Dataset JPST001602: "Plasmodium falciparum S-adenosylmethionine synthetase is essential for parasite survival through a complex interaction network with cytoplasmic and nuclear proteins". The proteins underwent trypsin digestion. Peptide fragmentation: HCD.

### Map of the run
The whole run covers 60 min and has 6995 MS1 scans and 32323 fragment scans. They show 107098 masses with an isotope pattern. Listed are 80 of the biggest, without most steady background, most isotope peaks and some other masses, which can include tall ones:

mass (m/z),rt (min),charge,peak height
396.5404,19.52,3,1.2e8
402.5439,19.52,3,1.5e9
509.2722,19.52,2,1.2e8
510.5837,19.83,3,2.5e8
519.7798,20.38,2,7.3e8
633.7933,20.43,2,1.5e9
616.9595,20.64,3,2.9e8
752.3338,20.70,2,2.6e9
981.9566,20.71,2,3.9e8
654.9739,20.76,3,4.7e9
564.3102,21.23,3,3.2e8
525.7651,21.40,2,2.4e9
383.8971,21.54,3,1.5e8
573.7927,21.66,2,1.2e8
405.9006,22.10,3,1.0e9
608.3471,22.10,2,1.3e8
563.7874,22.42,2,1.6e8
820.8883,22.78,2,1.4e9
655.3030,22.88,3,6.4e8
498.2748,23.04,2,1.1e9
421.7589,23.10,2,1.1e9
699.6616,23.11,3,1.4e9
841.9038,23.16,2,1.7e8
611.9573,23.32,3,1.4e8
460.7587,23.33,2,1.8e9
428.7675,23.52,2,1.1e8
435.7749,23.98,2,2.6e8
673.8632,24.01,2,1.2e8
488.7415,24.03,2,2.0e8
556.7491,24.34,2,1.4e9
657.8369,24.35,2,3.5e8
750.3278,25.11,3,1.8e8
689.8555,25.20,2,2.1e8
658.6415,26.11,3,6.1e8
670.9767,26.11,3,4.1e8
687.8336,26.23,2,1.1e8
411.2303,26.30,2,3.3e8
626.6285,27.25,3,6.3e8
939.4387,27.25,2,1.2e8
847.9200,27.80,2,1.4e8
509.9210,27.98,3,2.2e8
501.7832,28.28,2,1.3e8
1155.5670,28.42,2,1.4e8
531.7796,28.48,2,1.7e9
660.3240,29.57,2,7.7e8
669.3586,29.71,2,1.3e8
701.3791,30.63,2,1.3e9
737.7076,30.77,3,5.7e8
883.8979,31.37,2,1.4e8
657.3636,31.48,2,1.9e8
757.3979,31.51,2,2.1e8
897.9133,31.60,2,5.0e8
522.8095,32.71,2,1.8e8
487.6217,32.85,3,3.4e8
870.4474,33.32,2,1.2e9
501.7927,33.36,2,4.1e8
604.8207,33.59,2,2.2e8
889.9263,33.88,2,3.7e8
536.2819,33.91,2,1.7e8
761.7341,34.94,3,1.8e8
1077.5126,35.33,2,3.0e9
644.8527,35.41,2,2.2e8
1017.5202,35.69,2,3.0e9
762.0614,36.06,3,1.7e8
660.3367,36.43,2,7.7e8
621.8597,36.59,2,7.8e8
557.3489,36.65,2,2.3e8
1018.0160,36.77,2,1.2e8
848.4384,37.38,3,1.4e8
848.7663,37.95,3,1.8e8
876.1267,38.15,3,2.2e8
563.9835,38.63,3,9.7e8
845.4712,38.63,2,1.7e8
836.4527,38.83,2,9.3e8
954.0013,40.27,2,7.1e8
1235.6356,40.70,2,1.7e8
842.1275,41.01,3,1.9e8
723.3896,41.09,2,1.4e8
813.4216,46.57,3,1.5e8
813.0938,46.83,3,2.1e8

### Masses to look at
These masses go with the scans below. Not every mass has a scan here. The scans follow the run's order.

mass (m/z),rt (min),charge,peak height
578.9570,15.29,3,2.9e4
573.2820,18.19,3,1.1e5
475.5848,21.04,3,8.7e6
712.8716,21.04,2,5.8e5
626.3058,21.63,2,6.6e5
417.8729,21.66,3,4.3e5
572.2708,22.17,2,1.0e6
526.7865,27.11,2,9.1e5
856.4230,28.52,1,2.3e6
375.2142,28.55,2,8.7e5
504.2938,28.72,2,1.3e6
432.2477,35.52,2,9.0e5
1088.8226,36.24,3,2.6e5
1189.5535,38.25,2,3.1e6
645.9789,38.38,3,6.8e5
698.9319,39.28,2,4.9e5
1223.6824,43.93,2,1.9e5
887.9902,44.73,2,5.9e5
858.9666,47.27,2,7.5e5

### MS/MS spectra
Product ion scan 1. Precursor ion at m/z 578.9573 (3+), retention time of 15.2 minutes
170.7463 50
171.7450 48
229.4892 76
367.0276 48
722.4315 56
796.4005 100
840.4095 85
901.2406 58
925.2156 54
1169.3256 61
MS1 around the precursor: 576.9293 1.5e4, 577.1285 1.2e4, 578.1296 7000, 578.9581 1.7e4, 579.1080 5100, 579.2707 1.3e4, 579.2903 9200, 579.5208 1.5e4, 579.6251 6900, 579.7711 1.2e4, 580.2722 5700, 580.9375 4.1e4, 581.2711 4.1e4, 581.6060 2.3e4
Candidate sequences:
* QRPEEVGVGEHNEVR | low
Peak annotations:
ion	m/z
b7	796.4005
y7	840.4095

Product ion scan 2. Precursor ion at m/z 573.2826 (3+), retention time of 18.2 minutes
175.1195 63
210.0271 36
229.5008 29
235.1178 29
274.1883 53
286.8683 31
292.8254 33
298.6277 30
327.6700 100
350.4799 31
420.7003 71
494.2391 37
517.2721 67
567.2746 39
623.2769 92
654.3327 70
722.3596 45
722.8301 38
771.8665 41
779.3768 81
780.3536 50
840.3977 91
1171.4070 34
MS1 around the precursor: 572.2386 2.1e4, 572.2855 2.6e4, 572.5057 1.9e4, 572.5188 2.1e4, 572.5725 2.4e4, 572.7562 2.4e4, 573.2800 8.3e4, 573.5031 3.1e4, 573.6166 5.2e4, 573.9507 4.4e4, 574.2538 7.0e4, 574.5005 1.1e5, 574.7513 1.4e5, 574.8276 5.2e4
Candidate sequences:
* [Gln->pyro-Glu]-QRPEEVGVGEHNEVR | high
Peak annotations:
ion	m/z
y5++	327.6700
b5	623.2769
y7	840.3977
b7	779.3768
y7++	420.7003
y5	654.3327
y4	517.2721
y1	175.1195
y2	274.1883
b6	722.3596
prec-H2O+++	567.2746
b13++	722.8301
b4	494.2391

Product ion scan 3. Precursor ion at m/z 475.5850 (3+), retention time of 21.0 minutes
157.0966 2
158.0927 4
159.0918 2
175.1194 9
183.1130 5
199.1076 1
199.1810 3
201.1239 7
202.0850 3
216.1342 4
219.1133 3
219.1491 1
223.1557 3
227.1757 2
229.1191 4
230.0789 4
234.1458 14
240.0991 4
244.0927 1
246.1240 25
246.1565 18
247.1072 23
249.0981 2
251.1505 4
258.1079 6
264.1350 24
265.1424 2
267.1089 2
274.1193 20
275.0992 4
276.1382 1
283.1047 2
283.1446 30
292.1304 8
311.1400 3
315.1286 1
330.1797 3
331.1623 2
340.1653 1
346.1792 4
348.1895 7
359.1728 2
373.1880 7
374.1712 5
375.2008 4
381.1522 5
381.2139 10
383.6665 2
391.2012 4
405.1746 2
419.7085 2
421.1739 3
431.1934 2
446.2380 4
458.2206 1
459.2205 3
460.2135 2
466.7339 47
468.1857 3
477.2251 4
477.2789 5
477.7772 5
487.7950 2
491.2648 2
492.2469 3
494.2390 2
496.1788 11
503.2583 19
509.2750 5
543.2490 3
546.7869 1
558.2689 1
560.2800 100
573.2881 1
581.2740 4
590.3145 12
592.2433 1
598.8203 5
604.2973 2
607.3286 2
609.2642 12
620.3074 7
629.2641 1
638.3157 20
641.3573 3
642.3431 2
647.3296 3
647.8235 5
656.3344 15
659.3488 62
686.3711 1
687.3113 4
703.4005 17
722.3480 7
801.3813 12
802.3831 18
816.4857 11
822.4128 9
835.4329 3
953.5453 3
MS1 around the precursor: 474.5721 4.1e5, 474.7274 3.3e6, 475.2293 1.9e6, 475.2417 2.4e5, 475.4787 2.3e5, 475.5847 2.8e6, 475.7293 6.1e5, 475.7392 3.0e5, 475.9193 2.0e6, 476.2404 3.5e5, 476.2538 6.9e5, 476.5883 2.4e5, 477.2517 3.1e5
Candidate sequences:
* LDNEHIIIENSK | high
Peak annotations:
ion	m/z
y6	703.4005
y11++	656.3344
y2	234.1458
b5	609.2642
y5	590.3145
y7	816.4857
y3	348.1895
a2	201.1239
b6	722.3480
y11-NH3++	647.8235
y10++	598.8203
y8++ iso1	477.7772
y8++	477.2789
a5	581.2740
b2	229.1191
y2-H2O	216.1342
y3-H2O	330.1797
y8	953.5453
b7	835.4329
y4-H2O	459.2205
y11-H2O++	647.3296
y3-NH3	331.1623
y6-NH3	686.3711
y5-NH3	573.2881
b5-NH3	592.2433
Another precursor seems to contribute: FYEQFSK, 2+, precursor 474.73. Ions: b2 311.1400, y3 381.2139, y4 509.2750, y5 638.3157, y6 801.3813

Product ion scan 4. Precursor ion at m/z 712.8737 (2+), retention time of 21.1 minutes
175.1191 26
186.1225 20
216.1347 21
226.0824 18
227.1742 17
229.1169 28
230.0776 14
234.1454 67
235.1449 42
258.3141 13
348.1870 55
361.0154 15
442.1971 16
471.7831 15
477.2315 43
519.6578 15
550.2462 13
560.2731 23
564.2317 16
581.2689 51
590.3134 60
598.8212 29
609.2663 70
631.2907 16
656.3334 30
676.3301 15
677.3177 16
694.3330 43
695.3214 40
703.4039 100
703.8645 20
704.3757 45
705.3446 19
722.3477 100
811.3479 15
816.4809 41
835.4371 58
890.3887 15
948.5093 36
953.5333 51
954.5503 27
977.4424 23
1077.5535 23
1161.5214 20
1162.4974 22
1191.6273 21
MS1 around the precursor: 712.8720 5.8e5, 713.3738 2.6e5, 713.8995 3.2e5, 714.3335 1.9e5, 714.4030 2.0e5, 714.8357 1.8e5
The same neutral mass as scan 3, at another charge and at about the same time. The peaks in common include that scan's y2, y3, y5, y6, y7, y8, y10++ and y11++.
Candidate sequences:
* LDNEHIIIENSK | high
Peak annotations:
ion	m/z
y6	703.4039
b6	722.3477
b5	609.2663
y2	234.1454
y5	590.3134
b7	835.4371
y3	348.1870
y8	953.5333
a5	581.2689
y4	477.2315
y7	816.4809
b8	948.5093
y11++	656.3334
y10++	598.8212
b2	229.1169
b9	1077.5535
y2-H2O	216.1347
prec-H2O++	703.8645
internal II	227.1742
internal DN	230.0776

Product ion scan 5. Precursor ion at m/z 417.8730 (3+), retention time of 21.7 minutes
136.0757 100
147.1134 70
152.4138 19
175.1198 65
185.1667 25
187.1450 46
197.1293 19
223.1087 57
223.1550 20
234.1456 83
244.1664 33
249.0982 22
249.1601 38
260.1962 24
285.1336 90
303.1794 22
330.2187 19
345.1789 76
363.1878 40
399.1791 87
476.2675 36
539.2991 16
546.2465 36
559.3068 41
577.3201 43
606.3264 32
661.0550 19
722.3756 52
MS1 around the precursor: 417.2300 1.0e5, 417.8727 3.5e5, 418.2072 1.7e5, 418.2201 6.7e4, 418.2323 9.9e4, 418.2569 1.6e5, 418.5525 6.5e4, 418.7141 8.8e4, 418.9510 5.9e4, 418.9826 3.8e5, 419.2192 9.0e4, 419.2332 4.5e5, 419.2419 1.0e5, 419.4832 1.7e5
Candidate sequences:
* FHNFETLESK | high
Peak annotations:
ion	m/z
b2	285.1336
b3	399.1791
y2	234.1456
y3-H2O	345.1789
y1	147.1134
y5	577.3201
y5-H2O	559.3068
y3	363.1878
y4	476.2675
b4	546.2465

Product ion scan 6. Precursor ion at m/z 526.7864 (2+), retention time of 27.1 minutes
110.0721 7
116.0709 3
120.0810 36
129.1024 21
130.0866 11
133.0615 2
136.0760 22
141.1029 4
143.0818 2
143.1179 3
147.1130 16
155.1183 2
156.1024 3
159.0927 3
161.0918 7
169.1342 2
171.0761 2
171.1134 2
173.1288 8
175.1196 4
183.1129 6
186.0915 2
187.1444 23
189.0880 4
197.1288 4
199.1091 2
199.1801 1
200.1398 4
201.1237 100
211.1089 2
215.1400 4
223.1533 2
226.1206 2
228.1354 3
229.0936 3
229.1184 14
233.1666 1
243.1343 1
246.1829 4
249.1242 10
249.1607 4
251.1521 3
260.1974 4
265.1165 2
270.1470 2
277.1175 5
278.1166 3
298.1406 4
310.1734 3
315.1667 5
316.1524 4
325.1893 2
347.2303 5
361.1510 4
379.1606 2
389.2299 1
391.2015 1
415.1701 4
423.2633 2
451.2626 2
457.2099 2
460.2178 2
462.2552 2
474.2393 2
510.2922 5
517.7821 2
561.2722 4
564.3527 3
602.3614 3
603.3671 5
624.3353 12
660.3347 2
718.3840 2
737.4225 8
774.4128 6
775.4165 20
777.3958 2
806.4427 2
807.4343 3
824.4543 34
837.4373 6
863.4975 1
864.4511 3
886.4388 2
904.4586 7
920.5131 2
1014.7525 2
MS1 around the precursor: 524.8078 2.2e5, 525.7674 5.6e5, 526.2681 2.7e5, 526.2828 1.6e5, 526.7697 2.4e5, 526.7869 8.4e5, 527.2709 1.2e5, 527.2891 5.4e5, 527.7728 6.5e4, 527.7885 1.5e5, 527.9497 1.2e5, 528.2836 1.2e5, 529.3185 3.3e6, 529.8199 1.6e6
Candidate sequences:
* DLSLNYTVK | high
Peak annotations:
ion	m/z
a2	201.1237
y7	824.4543
imm. Y	136.0760
y1-H2O	129.1024
y1	147.1130
b2	229.1184
y5	624.3353
y1-NH3	130.0866
y6	737.4225
y4	510.2922
y3	347.2303
internal SLN	315.1667
internal NYT-H2O	361.1510
b3-H2O	298.1406
internal LN-CO	200.1398
b3	316.1524
y2	246.1829
internal LN	228.1354
y7-NH3	807.4343
internal NY	278.1166
y8-NH3	920.5131
b2-H2O	211.1089
prec-H2O++	517.7821
y7-H2O	806.4427
internal NYT	379.1606
internal LNY	391.2015

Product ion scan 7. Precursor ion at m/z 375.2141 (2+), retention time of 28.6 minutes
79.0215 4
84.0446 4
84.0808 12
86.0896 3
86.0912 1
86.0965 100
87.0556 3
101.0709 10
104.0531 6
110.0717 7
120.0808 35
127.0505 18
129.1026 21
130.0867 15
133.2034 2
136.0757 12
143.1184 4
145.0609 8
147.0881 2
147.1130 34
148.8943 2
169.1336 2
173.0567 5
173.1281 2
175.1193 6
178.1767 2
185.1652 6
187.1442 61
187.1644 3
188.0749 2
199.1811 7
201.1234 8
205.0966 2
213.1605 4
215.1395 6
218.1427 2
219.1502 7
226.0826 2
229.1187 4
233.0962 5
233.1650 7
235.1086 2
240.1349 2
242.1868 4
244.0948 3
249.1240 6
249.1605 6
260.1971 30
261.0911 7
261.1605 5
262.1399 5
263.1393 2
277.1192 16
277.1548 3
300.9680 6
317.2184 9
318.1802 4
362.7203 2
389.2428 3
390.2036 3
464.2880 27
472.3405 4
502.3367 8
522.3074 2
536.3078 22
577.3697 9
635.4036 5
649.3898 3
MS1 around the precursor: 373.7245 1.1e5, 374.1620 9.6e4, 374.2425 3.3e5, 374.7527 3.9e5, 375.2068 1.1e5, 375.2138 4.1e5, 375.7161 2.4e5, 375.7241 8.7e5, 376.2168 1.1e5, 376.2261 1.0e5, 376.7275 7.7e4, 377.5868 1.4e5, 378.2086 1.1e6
Candidate sequences:
* GDIFGLK | high
Peak annotations:
ion	m/z
imm. L/I	86.0965
imm. F	120.0808
y1	147.1130
y2	260.1971
y4	464.2880
y1-H2O	129.1026
y1-NH3	130.0867
imm. K-NH3	84.0808
y5	577.3697
y3	317.2184
internal DI-CO	201.1234
a2	145.0609
internal IF-CO	233.1650
internal IF	261.1605
b2	173.0567
internal DI	229.1187
y2-H2O	242.1868
internal IFG	318.1802
internal FG	205.0966

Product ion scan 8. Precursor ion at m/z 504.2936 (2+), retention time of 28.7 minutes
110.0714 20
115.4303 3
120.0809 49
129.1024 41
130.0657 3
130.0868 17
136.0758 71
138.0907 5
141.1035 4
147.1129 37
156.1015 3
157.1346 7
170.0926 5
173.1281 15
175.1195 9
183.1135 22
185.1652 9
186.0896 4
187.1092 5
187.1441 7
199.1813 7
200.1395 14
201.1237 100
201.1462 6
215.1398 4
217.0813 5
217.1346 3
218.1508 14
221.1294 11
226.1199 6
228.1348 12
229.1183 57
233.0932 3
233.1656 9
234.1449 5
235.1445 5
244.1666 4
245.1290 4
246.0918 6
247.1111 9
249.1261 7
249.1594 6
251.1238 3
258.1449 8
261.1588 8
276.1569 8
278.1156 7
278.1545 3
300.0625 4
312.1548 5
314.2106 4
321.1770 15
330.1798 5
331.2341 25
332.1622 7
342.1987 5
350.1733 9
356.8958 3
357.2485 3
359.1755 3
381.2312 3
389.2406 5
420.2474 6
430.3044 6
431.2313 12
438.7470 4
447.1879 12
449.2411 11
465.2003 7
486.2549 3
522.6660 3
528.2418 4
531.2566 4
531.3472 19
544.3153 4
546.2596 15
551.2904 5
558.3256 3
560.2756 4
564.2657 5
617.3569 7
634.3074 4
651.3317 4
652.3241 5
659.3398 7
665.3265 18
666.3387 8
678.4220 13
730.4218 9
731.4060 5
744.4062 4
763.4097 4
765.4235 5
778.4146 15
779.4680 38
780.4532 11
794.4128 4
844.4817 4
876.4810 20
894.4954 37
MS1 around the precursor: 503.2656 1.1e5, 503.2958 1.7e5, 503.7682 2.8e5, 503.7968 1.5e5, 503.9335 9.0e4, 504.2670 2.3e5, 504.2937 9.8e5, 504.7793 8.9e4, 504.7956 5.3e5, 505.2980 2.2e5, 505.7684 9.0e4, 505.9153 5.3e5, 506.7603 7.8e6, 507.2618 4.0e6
Candidate sequences:
* IDTFTVIAK | high
Peak annotations:
ion	m/z
a2	201.1237
b2	229.1183
imm. F	120.0809
y1-H2O	129.1024
y7	779.4680
y8	894.4954
y1	147.1129
y3	331.2341
y8-H2O	876.4810
y5	531.3472
y1-NH3	130.0868
y2	218.1508
y2-H2O	200.1395
y6	678.4220
internal TF-CO	221.1294
internal TFTV	449.2411
internal TFT	350.1733
internal DTFT	465.2003
b6-H2O	659.3398
internal TFT-H2O	332.1622
internal TF	249.1261
y4	430.3044
internal DT	217.0813
b3-H2O	312.1548
b5-H2O	560.2756
y3-NH3	314.2106
y8-H2O++	438.7470
y7-H2O++	381.2312

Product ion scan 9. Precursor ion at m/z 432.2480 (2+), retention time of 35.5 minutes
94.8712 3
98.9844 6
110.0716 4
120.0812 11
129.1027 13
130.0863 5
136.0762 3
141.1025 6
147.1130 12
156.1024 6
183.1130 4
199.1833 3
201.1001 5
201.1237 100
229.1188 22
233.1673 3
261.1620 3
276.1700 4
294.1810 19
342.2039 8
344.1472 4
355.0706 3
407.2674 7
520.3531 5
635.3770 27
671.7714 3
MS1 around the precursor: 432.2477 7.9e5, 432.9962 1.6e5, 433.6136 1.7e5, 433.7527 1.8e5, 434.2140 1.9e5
Candidate sequences:
* DIDLLFK | high
Peak annotations:
ion	m/z
a2	201.1237
y5	635.3770
b2	229.1188
y2	294.1810
y1-H2O	129.1027
y1	147.1130
imm. F	120.0812
internal IDL	342.2039
y3	407.2674
y1-NH3	130.0863
y4	520.3531
y2-H2O	276.1700
b3	344.1472
internal LF	261.1620
internal LF-CO	233.1673

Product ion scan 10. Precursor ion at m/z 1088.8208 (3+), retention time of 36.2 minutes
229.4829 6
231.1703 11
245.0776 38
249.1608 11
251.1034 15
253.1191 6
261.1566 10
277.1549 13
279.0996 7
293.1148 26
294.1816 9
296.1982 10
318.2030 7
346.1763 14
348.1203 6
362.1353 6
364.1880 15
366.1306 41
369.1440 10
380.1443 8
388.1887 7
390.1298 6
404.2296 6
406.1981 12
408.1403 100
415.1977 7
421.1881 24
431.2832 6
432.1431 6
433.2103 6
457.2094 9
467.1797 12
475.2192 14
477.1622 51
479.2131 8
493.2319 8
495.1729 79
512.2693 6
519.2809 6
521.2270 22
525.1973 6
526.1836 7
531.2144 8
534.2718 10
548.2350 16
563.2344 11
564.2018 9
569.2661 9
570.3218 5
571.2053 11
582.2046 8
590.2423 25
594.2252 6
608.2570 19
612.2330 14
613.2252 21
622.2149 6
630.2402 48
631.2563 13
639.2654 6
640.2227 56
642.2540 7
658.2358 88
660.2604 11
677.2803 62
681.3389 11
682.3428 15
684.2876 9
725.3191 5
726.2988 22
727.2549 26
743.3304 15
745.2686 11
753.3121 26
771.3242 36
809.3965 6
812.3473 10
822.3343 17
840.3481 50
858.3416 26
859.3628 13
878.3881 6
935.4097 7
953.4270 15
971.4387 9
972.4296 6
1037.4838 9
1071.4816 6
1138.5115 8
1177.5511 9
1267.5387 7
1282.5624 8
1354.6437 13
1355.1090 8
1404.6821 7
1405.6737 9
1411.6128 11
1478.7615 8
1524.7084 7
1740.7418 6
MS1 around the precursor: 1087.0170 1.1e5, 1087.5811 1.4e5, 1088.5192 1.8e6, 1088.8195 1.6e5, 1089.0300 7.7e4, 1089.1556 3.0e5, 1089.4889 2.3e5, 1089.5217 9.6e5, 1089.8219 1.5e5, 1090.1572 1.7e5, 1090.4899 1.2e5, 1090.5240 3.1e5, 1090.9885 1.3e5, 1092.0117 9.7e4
Candidate sequences:
* GHGFISYDNFESSDLAIENMNNQFIC[Carbamidomethyl]NK | fairly high
Peak annotations:
ion	m/z
y3	421.1881
b8-H2O	859.3628
y5	681.3389
y11	1411.6128
y4	534.2718
y2	261.1566
y8	1037.4838
b10	1138.5115
y10	1282.5624
y12	1524.7084
b11	1267.5387
b16	1740.7418
y6	809.3965
b5	512.2693

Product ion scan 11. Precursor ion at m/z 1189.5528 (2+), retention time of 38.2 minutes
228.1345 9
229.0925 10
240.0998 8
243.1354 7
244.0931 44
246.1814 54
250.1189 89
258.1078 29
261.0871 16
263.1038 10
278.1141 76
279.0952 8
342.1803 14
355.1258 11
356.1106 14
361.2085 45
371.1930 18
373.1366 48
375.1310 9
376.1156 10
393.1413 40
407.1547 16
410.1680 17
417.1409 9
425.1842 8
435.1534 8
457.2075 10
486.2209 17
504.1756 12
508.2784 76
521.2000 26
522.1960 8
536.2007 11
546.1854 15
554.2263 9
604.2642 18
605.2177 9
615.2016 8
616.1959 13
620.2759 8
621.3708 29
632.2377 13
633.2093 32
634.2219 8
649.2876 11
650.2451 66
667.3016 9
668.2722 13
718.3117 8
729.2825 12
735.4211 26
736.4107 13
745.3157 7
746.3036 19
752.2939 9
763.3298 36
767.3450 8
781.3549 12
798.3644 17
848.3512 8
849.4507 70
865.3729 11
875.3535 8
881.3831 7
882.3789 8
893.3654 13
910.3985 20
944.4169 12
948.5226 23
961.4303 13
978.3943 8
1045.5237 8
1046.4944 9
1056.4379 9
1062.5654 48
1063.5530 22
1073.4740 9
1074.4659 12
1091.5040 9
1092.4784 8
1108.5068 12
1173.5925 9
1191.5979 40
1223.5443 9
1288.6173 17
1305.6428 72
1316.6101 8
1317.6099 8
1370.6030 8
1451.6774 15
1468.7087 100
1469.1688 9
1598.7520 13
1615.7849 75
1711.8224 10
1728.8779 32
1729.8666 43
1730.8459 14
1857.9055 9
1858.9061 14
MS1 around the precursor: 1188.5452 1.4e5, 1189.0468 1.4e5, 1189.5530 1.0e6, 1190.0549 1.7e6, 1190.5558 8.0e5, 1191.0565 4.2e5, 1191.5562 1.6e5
Candidate sequences:
* NYDQELFYNENVNNIFDVK | high
Peak annotations:
ion	m/z
y12	1468.7087
a2	250.1189
b2	278.1141
y4	508.2784
y13	1615.7849
y11	1305.6428
y7	849.4507
b5	650.2451
y2	246.1814
internal DQE	373.1366
y9	1062.5654
y3	361.2085
internal DQ	244.0931
y14 iso1	1729.8666
b3	393.1413
y10	1191.5979
b6	763.3298
y14	1728.8779
b5-NH3	633.2093
y5	621.3708
internal QE	258.1078
b4	521.2000
y8	948.5226
b7	910.3985
b6-NH3	746.3036
internal QEL	371.1930
internal DQEL	486.2209
y11-NH3	1288.6173
internal YDQ	407.1547
b2-NH3	261.0871
y12-NH3	1451.6774
y15 iso1	1858.9061
internal NNI	342.1803
b5-H2O	632.2377
b7-NH3	893.3654
y13-NH3	1598.7520
b4-NH3	504.1756
internal YDQE	536.2007
internal DQE-H2O	355.1258
internal NENV	457.2075
internal FD	263.1038
b3-NH3	376.1156
internal NN	229.0925
y14-NH3	1711.8224
internal FYNE	554.2263
internal NI	228.1345
b3-H2O	375.1310
y15	1857.9055
b8	1073.4740
y10-H2O	1173.5925
b8-NH3	1056.4379
y9-NH3	1045.5237
internal QE-H2O	240.0998
internal FYN	425.1842
b6-H2O	745.3157
internal EL	243.1354

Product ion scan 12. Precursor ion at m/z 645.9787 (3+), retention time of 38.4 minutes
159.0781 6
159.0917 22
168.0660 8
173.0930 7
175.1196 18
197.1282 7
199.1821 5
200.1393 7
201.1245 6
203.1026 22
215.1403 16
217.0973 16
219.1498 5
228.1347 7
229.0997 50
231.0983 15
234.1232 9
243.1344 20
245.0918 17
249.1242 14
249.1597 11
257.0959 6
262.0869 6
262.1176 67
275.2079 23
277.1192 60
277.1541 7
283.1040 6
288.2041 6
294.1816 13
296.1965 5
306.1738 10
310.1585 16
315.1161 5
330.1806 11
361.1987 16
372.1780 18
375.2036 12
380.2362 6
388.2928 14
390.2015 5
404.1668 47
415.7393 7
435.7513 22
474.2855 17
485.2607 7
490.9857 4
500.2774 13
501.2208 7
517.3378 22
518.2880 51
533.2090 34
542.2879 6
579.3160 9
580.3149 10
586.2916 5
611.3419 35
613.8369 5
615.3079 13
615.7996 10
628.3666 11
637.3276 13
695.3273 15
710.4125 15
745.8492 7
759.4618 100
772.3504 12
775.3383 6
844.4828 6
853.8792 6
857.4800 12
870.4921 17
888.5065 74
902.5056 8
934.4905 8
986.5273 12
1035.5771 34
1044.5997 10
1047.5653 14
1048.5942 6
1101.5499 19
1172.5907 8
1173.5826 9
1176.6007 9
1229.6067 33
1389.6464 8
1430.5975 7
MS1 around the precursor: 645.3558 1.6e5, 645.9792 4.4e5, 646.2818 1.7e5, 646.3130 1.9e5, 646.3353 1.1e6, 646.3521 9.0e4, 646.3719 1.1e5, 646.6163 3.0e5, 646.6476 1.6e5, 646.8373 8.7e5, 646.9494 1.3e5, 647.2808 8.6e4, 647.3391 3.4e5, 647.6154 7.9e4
Candidate sequences:
* FNIATC[Carbamidomethyl]GADEFVHLWR | high
Peak annotations:
ion	m/z
b2	262.1176
y4	611.3419
y10	1229.6067
imm. W	159.0917
y8	1101.5499
y1	175.1196
b2-NH3	245.0918
y3	474.2855
y2	361.1987
y5	710.4125
y11++	695.3273
y10++	615.3079
b3	375.2036
y6	857.4800
y7	986.5273
y4++	306.1738
a2	234.1232
y9	1172.5907
y11	1389.6464
y12++	745.8492

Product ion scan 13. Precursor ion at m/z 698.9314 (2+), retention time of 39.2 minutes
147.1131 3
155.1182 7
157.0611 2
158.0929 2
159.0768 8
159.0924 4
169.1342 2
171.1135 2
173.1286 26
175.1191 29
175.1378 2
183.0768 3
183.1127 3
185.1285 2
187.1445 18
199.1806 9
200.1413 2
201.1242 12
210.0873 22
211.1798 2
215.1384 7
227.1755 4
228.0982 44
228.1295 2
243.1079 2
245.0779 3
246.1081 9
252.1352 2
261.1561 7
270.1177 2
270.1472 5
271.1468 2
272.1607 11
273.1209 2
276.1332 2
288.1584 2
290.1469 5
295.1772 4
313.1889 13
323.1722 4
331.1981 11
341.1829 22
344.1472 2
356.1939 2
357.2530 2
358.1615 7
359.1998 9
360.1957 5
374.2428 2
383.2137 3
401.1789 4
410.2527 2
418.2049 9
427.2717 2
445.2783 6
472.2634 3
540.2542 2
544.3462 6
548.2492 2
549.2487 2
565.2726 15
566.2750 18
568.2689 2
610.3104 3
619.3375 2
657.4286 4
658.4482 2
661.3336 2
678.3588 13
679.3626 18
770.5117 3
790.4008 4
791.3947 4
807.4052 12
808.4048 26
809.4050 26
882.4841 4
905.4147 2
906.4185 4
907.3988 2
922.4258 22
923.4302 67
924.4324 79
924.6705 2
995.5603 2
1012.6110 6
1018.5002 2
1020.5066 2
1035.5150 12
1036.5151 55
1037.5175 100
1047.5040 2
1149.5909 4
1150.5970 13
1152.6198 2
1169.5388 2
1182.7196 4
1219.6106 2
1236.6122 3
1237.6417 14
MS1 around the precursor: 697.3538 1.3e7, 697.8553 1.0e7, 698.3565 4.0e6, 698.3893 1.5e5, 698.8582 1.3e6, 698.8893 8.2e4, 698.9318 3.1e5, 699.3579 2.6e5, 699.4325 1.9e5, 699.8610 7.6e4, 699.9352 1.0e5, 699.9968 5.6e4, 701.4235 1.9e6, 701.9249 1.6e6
Candidate sequences:
* TLGINQLIVAINK | fairly high
Peak annotations:
ion	m/z
a2	187.1445
b3	272.1607
b2	215.1384
y2	261.1561
y4	445.2783
y5	544.3462
y9	1012.6110
y11	1182.7196
y6	657.4286
y7	770.5117
y1	147.1131
y3	374.2428
Another precursor seems to contribute: ASSIIDELFQDR, 2+, precursor 697.35. Ions: b2 159.0768, y1 175.1191, b3 246.1081, y2 290.1469, y3 418.2049, y4 565.2726, y5 678.3588, y6 807.4052, y7 922.4258, y8 1035.5150

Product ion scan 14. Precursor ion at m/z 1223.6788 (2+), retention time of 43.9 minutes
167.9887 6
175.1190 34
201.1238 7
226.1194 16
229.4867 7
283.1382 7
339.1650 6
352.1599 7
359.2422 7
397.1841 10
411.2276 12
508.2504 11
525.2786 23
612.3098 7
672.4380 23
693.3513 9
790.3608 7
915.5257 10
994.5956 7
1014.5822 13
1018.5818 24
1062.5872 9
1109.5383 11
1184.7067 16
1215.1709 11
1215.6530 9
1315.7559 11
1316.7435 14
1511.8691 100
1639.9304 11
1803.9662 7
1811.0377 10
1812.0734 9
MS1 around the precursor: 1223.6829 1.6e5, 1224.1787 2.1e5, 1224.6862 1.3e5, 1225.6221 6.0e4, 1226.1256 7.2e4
Candidate sequences:
* [Gln->pyro-Glu]-QIVSPQGNKPVMGIVQDSLLAIR | high
Peak annotations:
ion	m/z
y14	1511.8691
y1	175.1190
y19++	1018.5818
y6	672.4380
internal PQGNK	525.2786
y11	1184.7067
internal PQ	226.1194
y9	1014.5822
b4	411.2276
prec-NH3++	1215.1709
y12	1315.7559
y15	1639.9304
y8	915.5257
internal PQGN	397.1841
y17	1811.0377
b7	693.3513
b8-NH3	790.3608
y3	359.2422
internal SL	201.1238

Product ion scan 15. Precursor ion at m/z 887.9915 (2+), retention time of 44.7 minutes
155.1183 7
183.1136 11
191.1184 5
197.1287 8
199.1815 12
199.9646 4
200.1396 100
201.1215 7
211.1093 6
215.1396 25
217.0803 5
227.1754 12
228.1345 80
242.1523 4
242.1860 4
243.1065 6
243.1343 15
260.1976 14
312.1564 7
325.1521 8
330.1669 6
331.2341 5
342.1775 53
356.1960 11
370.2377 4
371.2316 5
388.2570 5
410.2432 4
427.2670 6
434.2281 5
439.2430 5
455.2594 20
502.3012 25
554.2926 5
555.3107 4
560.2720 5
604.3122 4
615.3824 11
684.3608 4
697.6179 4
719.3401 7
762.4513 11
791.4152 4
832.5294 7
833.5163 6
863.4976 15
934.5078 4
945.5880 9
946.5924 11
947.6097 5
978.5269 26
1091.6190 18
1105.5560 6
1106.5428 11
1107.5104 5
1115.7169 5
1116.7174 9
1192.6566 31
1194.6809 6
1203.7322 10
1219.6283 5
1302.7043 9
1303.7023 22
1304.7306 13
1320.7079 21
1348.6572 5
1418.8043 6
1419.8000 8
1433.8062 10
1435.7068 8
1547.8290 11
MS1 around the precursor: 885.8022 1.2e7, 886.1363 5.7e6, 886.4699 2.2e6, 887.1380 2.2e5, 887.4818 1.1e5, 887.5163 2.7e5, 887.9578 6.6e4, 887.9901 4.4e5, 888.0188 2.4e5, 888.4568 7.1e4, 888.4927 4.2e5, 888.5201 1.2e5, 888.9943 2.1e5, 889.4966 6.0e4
Candidate sequences:
* NINIQTIDTFINQLK | high
Peak annotations:
ion	m/z
a2	200.1396
b2	228.1345
b3	342.1775
y10	1192.6566
y8	978.5269
y4	502.3012
internal TI	215.1396
y11-NH3	1303.7023
y11	1320.7079
b4	455.2594
y9	1091.6190
y7	863.4976
y2	260.1976
y5	615.3824
internal NIQ	356.1960
y6	762.4513
y13	1547.8290
y12	1433.8062
y11-H2O	1302.7043
internal TI-H2O	197.1287
b3-NH3	325.1521
internal TID-H2O	312.1564
internal TID	330.1669
b2-NH3	211.1093
a4	427.2670
internal DT	217.0803
y3	388.2570
y3-NH3	371.2316
internal IQ	242.1523
y2-H2O	242.1860
b6	684.3608

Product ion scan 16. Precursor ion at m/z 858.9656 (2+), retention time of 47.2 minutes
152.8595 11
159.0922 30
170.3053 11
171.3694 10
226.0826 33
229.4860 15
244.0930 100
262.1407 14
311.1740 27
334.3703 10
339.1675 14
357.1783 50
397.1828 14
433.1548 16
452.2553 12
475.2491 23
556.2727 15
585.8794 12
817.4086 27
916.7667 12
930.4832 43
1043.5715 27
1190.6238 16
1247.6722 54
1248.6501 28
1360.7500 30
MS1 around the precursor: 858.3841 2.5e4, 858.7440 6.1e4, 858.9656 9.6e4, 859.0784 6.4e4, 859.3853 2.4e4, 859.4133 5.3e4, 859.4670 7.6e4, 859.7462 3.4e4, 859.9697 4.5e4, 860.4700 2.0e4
Candidate sequences:
* ENILGFLIDNINVDK | high
Peak annotations:
ion	m/z
b2	244.0930
y11	1247.6722
b3	357.1783
y8	930.4832
b2-H2O	226.0826
y12	1360.7500
y9	1043.5715
y7	817.4086
y4	475.2491
y10	1190.6238
b3-H2O	339.1675
y2	262.1407
b4-H2O	452.2553

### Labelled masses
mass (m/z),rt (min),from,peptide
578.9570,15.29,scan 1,QRPEEVGVGEHNEVR (uncertain)
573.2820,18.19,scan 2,[Gln->pyro-Glu]-QRPEEVGVGEHNEVR
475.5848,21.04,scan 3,LDNEHIIIENSK
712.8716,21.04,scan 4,LDNEHIIIENSK
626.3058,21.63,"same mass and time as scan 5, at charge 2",FHNFETLESK
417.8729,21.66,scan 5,FHNFETLESK
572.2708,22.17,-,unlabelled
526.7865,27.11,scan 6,DLSLNYTVK
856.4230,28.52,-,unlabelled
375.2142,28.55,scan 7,GDIFGLK
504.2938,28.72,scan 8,IDTFTVIAK
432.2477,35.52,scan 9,DIDLLFK
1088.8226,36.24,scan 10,GHGFISYDNFESSDLAIENMNNQFIC[Carbamidomethyl]NK
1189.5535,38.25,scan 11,NYDQELFYNENVNNIFDVK
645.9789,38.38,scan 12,FNIATC[Carbamidomethyl]GADEFVHLWR
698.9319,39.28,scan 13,TLGINQLIVAINK
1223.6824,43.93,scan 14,[Gln->pyro-Glu]-QIVSPQGNKPVMGIVQDSLLAIR
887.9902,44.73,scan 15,NINIQTIDTFINQLK
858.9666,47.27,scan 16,ENILGFLIDNINVDK